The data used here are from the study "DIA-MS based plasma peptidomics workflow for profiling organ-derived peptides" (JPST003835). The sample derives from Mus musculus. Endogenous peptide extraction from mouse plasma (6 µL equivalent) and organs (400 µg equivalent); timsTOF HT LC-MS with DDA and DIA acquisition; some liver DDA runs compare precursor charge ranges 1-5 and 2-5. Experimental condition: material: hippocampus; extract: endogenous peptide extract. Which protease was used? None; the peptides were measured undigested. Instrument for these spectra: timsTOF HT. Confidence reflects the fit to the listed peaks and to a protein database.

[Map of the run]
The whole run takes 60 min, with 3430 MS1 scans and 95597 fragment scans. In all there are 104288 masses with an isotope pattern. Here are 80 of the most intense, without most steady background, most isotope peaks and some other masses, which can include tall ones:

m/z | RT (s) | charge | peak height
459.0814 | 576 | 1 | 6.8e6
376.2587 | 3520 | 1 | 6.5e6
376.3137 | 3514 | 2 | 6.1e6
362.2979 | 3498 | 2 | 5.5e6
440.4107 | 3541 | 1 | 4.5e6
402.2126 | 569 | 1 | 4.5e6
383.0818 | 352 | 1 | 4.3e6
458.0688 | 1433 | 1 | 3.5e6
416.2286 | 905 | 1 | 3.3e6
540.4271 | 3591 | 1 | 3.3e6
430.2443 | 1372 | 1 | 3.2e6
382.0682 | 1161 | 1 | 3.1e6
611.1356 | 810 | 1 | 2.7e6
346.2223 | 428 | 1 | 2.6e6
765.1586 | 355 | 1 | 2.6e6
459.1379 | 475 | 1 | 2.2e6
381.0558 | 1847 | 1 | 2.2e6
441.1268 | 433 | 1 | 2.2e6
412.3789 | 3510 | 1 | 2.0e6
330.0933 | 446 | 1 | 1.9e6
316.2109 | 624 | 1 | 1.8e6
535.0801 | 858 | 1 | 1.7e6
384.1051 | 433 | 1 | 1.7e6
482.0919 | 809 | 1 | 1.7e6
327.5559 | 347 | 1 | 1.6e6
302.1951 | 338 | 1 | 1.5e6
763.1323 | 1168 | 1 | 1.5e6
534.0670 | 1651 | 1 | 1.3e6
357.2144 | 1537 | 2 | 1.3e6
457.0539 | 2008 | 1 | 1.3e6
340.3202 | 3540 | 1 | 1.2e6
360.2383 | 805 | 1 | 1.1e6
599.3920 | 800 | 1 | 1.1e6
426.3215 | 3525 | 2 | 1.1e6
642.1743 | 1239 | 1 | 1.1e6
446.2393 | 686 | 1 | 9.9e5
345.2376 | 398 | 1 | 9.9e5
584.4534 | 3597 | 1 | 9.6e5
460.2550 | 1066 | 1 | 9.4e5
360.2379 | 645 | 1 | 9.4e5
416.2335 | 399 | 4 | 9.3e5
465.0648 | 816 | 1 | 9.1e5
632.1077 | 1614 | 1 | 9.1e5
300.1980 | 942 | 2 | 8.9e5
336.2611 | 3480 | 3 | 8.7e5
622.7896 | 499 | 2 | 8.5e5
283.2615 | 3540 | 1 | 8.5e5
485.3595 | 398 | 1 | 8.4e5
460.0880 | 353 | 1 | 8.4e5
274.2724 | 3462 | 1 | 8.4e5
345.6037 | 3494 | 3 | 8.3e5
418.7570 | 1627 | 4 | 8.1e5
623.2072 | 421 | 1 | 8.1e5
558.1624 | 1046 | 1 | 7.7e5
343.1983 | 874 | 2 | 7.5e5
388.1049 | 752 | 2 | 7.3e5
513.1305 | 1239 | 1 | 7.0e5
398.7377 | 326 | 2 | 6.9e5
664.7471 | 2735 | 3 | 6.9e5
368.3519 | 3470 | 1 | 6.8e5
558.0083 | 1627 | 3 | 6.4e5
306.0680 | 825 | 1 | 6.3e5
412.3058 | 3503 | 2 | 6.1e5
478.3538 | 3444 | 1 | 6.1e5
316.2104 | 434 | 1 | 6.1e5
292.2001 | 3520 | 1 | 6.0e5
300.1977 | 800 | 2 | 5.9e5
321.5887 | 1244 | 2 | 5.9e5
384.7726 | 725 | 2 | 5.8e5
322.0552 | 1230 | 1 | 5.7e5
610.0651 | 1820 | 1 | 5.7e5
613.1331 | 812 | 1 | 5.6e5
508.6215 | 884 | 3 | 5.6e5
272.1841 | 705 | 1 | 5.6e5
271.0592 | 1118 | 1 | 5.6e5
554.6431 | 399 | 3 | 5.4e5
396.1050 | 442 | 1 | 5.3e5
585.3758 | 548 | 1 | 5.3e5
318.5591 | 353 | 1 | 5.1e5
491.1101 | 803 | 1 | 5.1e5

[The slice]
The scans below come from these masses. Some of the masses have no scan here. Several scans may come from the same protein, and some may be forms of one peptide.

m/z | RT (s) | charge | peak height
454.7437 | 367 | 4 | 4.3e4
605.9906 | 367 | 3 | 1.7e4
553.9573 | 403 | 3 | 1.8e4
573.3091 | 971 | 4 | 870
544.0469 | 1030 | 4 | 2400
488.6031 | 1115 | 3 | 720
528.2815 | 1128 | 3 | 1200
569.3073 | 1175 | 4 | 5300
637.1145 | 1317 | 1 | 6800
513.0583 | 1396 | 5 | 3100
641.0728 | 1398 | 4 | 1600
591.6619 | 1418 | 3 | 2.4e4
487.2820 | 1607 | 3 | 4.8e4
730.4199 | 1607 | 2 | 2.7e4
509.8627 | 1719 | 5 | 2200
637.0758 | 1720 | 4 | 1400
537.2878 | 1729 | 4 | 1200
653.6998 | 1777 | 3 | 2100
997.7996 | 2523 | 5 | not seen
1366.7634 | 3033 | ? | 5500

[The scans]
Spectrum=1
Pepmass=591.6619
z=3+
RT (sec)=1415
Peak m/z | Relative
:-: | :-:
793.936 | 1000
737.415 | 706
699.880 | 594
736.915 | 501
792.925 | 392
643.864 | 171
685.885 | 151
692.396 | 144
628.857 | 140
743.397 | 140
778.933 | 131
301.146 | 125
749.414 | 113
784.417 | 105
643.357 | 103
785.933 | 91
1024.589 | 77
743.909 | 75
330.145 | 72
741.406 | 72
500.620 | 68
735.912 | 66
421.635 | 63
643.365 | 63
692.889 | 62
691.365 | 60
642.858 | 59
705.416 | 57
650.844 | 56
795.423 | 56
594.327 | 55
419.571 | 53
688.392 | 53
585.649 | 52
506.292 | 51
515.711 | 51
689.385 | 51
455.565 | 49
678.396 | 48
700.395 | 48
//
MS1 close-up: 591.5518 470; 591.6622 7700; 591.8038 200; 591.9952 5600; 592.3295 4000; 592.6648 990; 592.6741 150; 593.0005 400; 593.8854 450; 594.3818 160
Fragment ions:
793.936: y14(2+)
737.415: y13(2+) isotope
736.915: y13(2+)
792.925: b14(2+)
628.857: b11(2+)
743.397: b13(2+)
301.146: b3
784.417: b14-NH3(2+)
688.392: y12(2+)
585.649: precursor-H2O(3+)
Putative IDs:
* SVNPYLQGKRLDNVVA - 0.90
Protein: Neuroendocrine protein 7B2 (Scg5, P12961)

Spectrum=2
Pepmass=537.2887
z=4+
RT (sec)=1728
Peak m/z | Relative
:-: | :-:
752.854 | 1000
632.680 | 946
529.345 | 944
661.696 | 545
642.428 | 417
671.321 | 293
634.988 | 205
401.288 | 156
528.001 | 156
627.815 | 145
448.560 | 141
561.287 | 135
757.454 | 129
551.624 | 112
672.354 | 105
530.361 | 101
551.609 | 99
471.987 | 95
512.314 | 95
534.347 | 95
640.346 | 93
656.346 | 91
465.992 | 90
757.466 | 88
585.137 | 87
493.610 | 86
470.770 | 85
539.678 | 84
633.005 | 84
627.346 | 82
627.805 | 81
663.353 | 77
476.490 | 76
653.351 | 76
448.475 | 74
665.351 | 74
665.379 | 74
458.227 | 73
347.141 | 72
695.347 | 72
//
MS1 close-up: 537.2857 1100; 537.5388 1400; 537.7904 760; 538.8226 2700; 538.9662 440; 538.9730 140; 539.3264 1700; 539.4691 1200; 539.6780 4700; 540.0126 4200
Fragment ions:
752.854: b13(2+)
632.680: y16(3+)
529.345: y4
661.696: y17(3+)
642.428: y5
401.288: y3
757.454: y6
672.354: b17(3+)
512.314: y4-NH3
665.379: y11(2+)
458.227: internal TDIQ
695.347: b12(2+)
Putative IDs:
* YSPRTPDRVSETDIQRLL - 0.90
Protein: Neuroendocrine protein 7B2 (Scg5, P12961)

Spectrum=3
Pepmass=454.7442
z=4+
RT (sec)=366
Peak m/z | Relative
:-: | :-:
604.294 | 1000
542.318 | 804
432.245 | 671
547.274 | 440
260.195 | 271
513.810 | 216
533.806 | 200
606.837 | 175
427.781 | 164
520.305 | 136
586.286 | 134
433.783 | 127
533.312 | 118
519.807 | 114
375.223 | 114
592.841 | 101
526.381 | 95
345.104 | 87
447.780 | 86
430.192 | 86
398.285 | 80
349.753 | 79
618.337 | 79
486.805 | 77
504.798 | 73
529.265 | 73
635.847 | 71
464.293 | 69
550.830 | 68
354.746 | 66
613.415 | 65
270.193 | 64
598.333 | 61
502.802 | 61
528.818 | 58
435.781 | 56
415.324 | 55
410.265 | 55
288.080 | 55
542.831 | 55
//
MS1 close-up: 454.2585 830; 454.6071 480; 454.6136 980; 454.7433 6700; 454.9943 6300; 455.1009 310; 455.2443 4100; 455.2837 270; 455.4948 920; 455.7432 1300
Fragment ions:
604.294: y6
542.318: b10(2+)
432.245: y4
547.274: y5
260.195: y2
513.810: b9(2+)
533.806: b10-NH3(2+)
606.837: b11(2+)
427.781: b7(2+)
586.286: y6-H2O
533.312: b10-H2O(2+)
375.223: y3
526.381: b4
345.104: internal GDGD
447.780: b8-NH3(2+)
398.285: b3
504.798: b9-H2O(2+)
529.265: y5-H2O
354.746: b6-H2O(2+)
613.415: b5
270.193: b2
598.333: b11-NH3(2+)
288.080: internal DGD
Putative IDs:
* RIKKSIQGDGEGDGDLK - 0.99
Protein: Beta-soluble NSF attachment protein (Napb, P28663)

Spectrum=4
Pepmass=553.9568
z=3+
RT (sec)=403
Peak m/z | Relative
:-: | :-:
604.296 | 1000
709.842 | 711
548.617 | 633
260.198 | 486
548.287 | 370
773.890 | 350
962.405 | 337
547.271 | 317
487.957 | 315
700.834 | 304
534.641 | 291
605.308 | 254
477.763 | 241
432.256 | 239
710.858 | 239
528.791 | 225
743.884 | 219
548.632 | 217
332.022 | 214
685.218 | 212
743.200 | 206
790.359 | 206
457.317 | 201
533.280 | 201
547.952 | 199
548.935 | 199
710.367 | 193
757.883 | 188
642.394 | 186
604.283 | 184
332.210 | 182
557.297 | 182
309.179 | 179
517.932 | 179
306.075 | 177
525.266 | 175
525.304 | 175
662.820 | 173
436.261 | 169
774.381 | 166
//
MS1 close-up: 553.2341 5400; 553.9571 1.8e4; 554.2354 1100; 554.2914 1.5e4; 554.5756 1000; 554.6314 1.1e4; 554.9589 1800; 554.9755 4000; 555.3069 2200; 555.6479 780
Compared with scan 3, the neutral mass is about 156.10 Da lighter. Recurring here: that scan's y2, y5 and y6. Shifted by that mass, divided by the ion's charge: that scan's b5 to 457.317 (b4 here), b11(2+) to 528.791 (b10(2+) here).
Fragment ions:
604.296: y6
709.842: y14(2+)
548.617: precursor-NH3(3+) isotope
260.198: y2
548.287: precursor-NH3(3+)
773.890: y15(2+)
962.405: y10
547.271: y5
700.834: b14(2+)
528.791: b10(2+)
790.359: y8
457.317: b4
547.952: precursor-H2O(3+)
557.297: b11(2+)
Putative IDs:
* IKKSIQGDGEGDGDLK - 0.99
Protein: Beta-soluble NSF attachment protein (Napb, P28663)

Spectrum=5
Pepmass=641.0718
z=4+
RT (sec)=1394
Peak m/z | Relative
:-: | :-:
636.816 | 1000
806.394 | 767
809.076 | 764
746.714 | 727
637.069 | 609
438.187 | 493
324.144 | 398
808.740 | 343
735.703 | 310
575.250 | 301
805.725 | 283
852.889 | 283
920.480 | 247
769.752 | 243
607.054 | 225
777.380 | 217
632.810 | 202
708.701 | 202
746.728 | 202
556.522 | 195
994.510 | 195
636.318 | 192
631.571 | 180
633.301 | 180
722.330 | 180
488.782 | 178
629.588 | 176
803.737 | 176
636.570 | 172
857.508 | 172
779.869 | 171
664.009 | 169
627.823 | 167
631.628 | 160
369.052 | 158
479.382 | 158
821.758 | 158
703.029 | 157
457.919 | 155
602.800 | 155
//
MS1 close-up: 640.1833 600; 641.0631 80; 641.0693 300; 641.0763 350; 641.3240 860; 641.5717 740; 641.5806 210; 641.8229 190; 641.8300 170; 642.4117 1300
Fragment ions:
636.816: precursor-NH3(4+)
809.076: y21(3+) isotope
746.714: y20(3+)
637.069: precursor-NH3(4+) isotope
438.187: b3
324.144: b2
808.740: y21(3+)
575.250: b4
805.725: b21(3+)
920.480: y17(2+)
708.701: y19(3+)
636.570: precursor-H2O(4+)
Putative IDs:
* HWNHFGSGYRGSSLNIMRNLSK - 0.90
Protein: Ketosamine-3-kinase (Fn3krp, Q8K274)

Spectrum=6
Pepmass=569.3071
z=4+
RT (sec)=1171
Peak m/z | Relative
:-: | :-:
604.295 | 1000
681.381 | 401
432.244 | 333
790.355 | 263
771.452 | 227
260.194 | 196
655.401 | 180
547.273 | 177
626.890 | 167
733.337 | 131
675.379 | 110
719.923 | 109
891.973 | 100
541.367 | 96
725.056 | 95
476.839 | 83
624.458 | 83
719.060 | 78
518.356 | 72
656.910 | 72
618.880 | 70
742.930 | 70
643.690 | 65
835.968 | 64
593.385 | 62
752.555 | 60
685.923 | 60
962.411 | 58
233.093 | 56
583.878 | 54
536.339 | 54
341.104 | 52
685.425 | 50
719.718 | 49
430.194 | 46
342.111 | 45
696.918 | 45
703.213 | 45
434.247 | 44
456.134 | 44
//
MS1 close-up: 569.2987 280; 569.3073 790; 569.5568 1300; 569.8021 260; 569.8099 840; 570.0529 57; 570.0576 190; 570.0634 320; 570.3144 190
Relative to scan 3, the neutral mass is about 458.25 Da heavier. Recurring here: scan 3's y2, y4, y5 and y6. Shifted by that mass, divided by the ion's charge: that scan's b7(2+) to 656.910 (b11(2+) here), b9(2+) to 742.930 (b13(2+) here), b10(2+) to 771.452 (b14(2+) here), b11(2+) to 835.968 (b15(2+) here).
Fragment ions:
604.295: y6
681.381: y19(3+)
432.244: y4
790.355: y8
771.452: b14(2+)
260.194: y2
547.273: y5
733.337: y7
725.056: y20(3+)
656.910: b11(2+)
742.930: b13(2+)
643.690: y18(3+)
835.968: b15(2+)
685.923: b12(2+) isotope
962.411: y10
233.093: b2
583.878: b10-H2O(2+)
536.339: b9(2+)
685.425: b12(2+)
Putative IDs:
* TMLLRIKKSIQGDGEGDGDLK - 0.99
Protein: Beta-soluble NSF attachment protein (Napb, P28663)

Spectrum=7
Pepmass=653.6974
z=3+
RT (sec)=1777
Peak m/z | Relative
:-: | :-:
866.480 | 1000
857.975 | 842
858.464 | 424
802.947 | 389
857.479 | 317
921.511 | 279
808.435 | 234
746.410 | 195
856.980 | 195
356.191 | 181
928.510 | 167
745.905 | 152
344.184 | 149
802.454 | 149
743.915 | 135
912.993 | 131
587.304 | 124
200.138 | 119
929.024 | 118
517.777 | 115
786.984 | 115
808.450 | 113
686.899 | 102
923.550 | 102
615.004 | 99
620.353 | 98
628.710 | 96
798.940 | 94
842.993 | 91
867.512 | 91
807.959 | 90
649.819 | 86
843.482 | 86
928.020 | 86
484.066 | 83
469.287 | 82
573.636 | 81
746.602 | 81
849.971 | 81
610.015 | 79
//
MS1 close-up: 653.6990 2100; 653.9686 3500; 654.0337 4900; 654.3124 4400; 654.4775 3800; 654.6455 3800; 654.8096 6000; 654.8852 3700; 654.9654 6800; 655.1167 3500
Fragment ions:
866.480: y15(2+)
857.975: y15-NH3(2+)
857.479: y15-H2O(2+)
921.511: b16(2+)
746.410: y13(2+) isotope
856.980: b15(2+)
356.191: b3
745.905: y13(2+)
802.454: y14(2+)
912.993: b16-NH3(2+)
587.304: y6
200.138: a2
686.899: b11(2+)
798.940: b14-NH3(2+)
Putative IDs:
* NIQLLQQHLRQPGSVEV - 0.90
Protein: Ephrin type-B receptor 6 (Ephb6, O08644)

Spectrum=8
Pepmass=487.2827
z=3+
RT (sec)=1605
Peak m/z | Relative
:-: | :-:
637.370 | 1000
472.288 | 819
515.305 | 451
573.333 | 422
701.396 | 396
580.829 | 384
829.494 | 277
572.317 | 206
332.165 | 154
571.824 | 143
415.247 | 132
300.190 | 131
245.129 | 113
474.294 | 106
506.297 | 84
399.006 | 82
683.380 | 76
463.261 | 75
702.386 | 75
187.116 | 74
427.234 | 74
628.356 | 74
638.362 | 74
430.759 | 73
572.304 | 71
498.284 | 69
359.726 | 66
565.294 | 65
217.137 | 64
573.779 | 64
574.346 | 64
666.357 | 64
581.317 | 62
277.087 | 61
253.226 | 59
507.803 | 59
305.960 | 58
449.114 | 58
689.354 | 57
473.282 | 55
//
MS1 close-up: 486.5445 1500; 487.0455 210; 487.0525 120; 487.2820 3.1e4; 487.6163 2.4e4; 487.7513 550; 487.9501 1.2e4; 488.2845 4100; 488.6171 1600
Fragment ions:
637.370: y11(2+)
472.288: y4
515.305: y9(2+)
573.333: y5
701.396: y6
580.829: y10(2+)
829.494: y7
572.317: y10-NH3(2+)
332.165: internal LMS
571.824: y10-H2O(2+)
415.247: y7(2+)
300.190: b3
245.129: y2-NH3
506.297: y9-H2O(2+)
683.380: y6-H2O
628.356: y11-H2O(2+)
Putative IDs:
* SVLMSLKQTPLSR - 0.99
Protein: Clathrin light chain B (Cltb, Q6IRU5)

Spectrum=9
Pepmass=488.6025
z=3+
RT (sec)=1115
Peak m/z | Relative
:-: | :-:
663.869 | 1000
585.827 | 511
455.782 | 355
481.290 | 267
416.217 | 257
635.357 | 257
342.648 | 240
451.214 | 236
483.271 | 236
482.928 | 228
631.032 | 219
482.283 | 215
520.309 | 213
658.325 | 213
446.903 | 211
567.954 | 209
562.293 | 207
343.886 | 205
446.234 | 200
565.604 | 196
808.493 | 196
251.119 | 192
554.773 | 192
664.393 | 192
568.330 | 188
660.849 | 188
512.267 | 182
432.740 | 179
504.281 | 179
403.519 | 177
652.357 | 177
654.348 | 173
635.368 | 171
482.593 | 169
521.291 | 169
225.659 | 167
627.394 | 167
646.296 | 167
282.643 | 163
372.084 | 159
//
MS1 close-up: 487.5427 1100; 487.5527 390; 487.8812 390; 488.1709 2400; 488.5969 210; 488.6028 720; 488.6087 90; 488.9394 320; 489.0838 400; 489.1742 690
Fragment ions:
663.869: y12(2+)
585.827: y10(2+)
455.782: y8(2+)
635.357: y11(2+)
482.928: precursor-NH3(3+)
482.283: y4-NH3
520.309: y9(2+)
482.593: precursor-H2O(3+)
Putative IDs:
* HGVMEQLGIARPR - 0.90
Protein: Neuroendocrine protein 7B2 (Scg5, P12961)

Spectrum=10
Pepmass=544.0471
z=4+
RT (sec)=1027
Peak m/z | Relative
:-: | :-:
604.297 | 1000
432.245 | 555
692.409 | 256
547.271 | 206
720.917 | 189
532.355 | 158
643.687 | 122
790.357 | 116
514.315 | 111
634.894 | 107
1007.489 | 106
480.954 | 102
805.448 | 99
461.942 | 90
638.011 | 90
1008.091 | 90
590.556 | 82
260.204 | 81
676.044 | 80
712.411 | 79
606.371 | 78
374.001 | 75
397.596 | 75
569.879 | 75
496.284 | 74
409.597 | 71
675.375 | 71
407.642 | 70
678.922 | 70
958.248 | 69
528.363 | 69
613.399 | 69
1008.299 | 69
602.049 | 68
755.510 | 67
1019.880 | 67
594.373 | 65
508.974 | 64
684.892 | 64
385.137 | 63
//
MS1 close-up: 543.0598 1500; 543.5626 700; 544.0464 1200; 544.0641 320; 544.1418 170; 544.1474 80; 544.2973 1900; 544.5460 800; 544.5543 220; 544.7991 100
Against scan 6, this peptide measures about 101.04 Da lighter. Shared peaks include that scan's y4, y5, y6, y8 and y18(3+). Shifted by that mass, divided by the ion's charge: scan 6's b12(2+) to 634.894 (b11(2+) here), b13(2+) to 692.409 (b12(2+) here), b14(2+) to 720.917 (b13(2+) here).
Fragment ions:
604.297: y6
432.245: y4
692.409: b12(2+)
547.271: y5
720.917: b13(2+)
643.687: y18(3+)
790.357: y8
514.315: b4
634.894: b11(2+)
480.954: b13(3+)
805.448: b15-NH3(2+)
461.942: b12(3+)
712.411: b13-NH3(2+)
755.510: b6
Putative IDs:
* MLLRIKKSIQGDGEGDGDLK - 0.90
Protein: Beta-soluble NSF attachment protein (Napb, P28663)

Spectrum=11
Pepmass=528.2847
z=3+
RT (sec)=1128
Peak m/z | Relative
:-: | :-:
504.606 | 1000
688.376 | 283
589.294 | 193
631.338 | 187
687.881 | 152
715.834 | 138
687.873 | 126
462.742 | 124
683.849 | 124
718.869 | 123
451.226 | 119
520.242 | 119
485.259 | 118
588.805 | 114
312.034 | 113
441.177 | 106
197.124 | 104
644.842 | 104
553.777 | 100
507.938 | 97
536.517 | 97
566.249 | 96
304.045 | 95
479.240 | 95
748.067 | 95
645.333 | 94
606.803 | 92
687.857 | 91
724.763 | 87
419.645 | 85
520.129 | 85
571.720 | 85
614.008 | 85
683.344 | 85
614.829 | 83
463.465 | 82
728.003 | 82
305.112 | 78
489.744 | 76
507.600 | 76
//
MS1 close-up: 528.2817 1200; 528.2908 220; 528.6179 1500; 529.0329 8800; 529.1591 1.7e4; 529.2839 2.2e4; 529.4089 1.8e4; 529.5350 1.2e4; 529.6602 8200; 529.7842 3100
Fragment ions:
504.606: y11(3+)
631.338: y9(2+)
687.873: y10(2+)
718.869: b11(2+)
451.226: b4
588.805: b9(2+)
566.249: b5
645.333: b10(2+)
Putative IDs:
* AHLEDKYRYLFK - 0.99
Protein: Dystrophin (Dmd, P11531)

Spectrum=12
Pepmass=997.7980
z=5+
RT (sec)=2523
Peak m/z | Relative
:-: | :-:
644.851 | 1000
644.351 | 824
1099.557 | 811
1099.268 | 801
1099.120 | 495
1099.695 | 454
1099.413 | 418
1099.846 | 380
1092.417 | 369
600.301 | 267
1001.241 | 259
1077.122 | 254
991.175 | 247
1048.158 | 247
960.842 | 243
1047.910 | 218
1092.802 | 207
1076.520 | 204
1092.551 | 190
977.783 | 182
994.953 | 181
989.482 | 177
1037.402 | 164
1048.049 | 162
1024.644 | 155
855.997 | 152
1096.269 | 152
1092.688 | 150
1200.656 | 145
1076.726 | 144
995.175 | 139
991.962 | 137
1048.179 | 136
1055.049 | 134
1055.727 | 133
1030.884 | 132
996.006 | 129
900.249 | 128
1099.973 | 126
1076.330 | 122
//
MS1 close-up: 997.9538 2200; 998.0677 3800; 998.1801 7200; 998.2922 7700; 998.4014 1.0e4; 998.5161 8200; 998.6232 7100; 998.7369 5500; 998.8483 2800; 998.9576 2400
Fragment ions: none made
Putative IDs: no reliable match

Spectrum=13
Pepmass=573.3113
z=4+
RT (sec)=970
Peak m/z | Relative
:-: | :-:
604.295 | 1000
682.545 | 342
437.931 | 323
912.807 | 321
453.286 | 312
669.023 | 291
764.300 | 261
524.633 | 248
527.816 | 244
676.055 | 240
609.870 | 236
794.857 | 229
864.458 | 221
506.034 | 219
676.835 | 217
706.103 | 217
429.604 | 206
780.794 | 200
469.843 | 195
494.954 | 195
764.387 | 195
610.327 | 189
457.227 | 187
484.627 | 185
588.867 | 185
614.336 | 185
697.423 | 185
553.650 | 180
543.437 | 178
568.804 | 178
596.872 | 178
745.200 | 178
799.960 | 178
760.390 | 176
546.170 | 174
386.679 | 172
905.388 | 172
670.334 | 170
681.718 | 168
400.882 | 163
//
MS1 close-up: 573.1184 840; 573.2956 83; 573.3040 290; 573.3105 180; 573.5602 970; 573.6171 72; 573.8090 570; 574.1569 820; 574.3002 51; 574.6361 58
Fragment ions:
604.295: y6
614.336: b5-NH3
568.804: precursor-H2O(4+)
386.679: y8-H2O(2+)
905.388: y9
Putative IDs:
* TM[Oxidation]LLRIKKSIQGDGEGDGDLK - 0.60
Protein: Beta-soluble NSF attachment protein (Napb, P28663), if the peptide is right

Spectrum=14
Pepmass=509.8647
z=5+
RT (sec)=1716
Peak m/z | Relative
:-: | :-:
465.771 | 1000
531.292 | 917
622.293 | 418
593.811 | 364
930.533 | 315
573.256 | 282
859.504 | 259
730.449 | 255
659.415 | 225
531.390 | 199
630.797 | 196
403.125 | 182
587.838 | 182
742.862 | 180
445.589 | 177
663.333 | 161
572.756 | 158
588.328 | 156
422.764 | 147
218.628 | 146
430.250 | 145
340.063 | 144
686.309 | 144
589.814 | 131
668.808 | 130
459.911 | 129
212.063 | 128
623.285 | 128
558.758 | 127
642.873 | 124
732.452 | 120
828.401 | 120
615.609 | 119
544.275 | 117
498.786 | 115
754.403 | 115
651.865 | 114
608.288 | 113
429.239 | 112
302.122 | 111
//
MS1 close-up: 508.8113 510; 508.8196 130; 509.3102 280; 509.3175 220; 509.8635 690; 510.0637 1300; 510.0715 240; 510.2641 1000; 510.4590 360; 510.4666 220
Fragment ions:
465.771: y8(2+)
531.292: y9(2+)
622.293: b11(2+)
930.533: y8
859.504: y7
730.449: y6
659.415: y5
403.125: b3
587.838: y10(2+)
742.862: b13(2+)
572.756: b10(2+)
430.250: y7(2+)
686.309: b12(2+)
651.865: y11(2+)
Putative IDs:
* [Acetyl]-MDNAGKEREAVQLMAEAEKRVK - 0.90
Protein: Beta-soluble NSF attachment protein (Napb, P28663)

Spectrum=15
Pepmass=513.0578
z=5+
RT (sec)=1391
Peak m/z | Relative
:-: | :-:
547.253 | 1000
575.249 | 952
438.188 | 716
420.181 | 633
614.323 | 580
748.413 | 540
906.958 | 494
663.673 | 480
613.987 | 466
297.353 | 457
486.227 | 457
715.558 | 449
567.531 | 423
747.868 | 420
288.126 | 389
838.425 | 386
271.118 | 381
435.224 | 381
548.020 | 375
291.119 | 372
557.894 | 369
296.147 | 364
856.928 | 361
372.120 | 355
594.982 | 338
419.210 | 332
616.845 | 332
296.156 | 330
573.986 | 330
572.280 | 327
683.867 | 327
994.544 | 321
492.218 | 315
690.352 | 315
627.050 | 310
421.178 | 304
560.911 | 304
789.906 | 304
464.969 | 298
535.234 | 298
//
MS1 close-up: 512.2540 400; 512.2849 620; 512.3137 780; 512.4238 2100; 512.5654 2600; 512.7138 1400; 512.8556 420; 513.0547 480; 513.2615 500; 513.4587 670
Fragment ions:
547.253: a4
575.249: b4
438.188: b3
420.181: b3-H2O
614.323: y17(3+) isotope
748.413: y6
613.987: y17(3+)
288.126: b4(2+)
296.147: a2
594.982: y16(3+)
Putative IDs:
* HWNHFGSGYRGSSLNIMRNLSK - 0.60
Protein: Ketosamine-3-kinase (Fn3krp, Q8K274), if the peptide is right

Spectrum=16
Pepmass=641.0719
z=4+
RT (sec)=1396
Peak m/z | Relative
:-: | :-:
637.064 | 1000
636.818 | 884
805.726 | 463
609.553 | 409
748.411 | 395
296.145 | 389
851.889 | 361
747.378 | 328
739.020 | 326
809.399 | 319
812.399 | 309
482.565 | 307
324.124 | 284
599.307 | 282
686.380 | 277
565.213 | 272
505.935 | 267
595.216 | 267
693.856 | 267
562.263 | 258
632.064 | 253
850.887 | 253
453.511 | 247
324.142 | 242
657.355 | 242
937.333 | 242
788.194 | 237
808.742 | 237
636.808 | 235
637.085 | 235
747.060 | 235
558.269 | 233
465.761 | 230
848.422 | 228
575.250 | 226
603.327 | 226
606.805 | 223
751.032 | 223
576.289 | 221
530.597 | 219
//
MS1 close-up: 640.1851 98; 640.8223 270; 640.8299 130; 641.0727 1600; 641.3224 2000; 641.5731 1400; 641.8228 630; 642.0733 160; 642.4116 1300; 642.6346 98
Same precursor as scan 5 and at about the same time. Shared peaks include scan 5's b4, b21(3+) and y21(3+).
Fragment ions:
637.064: precursor-NH3(4+) isotope
636.818: precursor-NH3(4+)
805.726: b21(3+)
748.411: y6
739.020: b19(3+)
850.887: b15(2+)
808.742: y21(3+)
575.250: b4
606.805: y21(4+)
Putative IDs:
* HWNHFGSGYRGSSLNIMRNLSK - 0.90
Protein: Ketosamine-3-kinase (Fn3krp, Q8K274)

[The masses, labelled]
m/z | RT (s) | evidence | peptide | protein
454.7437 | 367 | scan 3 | RIKKSIQGDGEGDGDLK | Napb
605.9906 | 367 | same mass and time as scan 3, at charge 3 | RIKKSIQGDGEGDGDLK | Napb
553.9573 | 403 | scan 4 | IKKSIQGDGEGDGDLK | Napb
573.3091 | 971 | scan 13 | TM[Oxidation]LLRIKKSIQGDGEGDGDLK (uncertain) | Napb, if the peptide is right
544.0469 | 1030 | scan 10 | MLLRIKKSIQGDGEGDGDLK | Napb
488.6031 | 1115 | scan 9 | HGVMEQLGIARPR | Scg5
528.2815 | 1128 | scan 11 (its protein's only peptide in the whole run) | AHLEDKYRYLFK | Dmd (rests on one peptide)
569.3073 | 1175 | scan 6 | TMLLRIKKSIQGDGEGDGDLK | Napb
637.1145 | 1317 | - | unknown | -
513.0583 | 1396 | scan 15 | HWNHFGSGYRGSSLNIMRNLSK (uncertain) | Fn3krp, if the peptide is right
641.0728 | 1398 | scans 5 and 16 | HWNHFGSGYRGSSLNIMRNLSK | Fn3krp
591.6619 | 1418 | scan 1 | SVNPYLQGKRLDNVVA | Scg5
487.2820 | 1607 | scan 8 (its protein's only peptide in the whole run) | SVLMSLKQTPLSR | Cltb (rests on one peptide)
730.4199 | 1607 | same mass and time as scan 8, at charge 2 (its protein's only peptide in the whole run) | SVLMSLKQTPLSR | Cltb (rests on one peptide)
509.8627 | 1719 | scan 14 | [Acetyl]-MDNAGKEREAVQLMAEAEKRVK | Napb
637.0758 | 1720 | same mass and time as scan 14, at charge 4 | [Acetyl]-MDNAGKEREAVQLMAEAEKRVK | Napb
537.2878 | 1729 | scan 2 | YSPRTPDRVSETDIQRLL | Scg5
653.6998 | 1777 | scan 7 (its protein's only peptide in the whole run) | NIQLLQQHLRQPGSVEV | Ephb6 (rests on one peptide)
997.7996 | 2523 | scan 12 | unknown | -
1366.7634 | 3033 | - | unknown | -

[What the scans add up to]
- Scans 1, 2 and 9: 3 peptides of Neuroendocrine protein 7B2 (Scg5, P12961). These scans cover residues 27-57 and 182-197 of its 212 residues.
- Scans 3, 4, 6, 10 and 14: 5 peptides of Beta-soluble NSF attachment protein (Napb, P28663). These scans cover residues 1-22 and 278-298 of its 298 residues. Scan 13 may belong here too.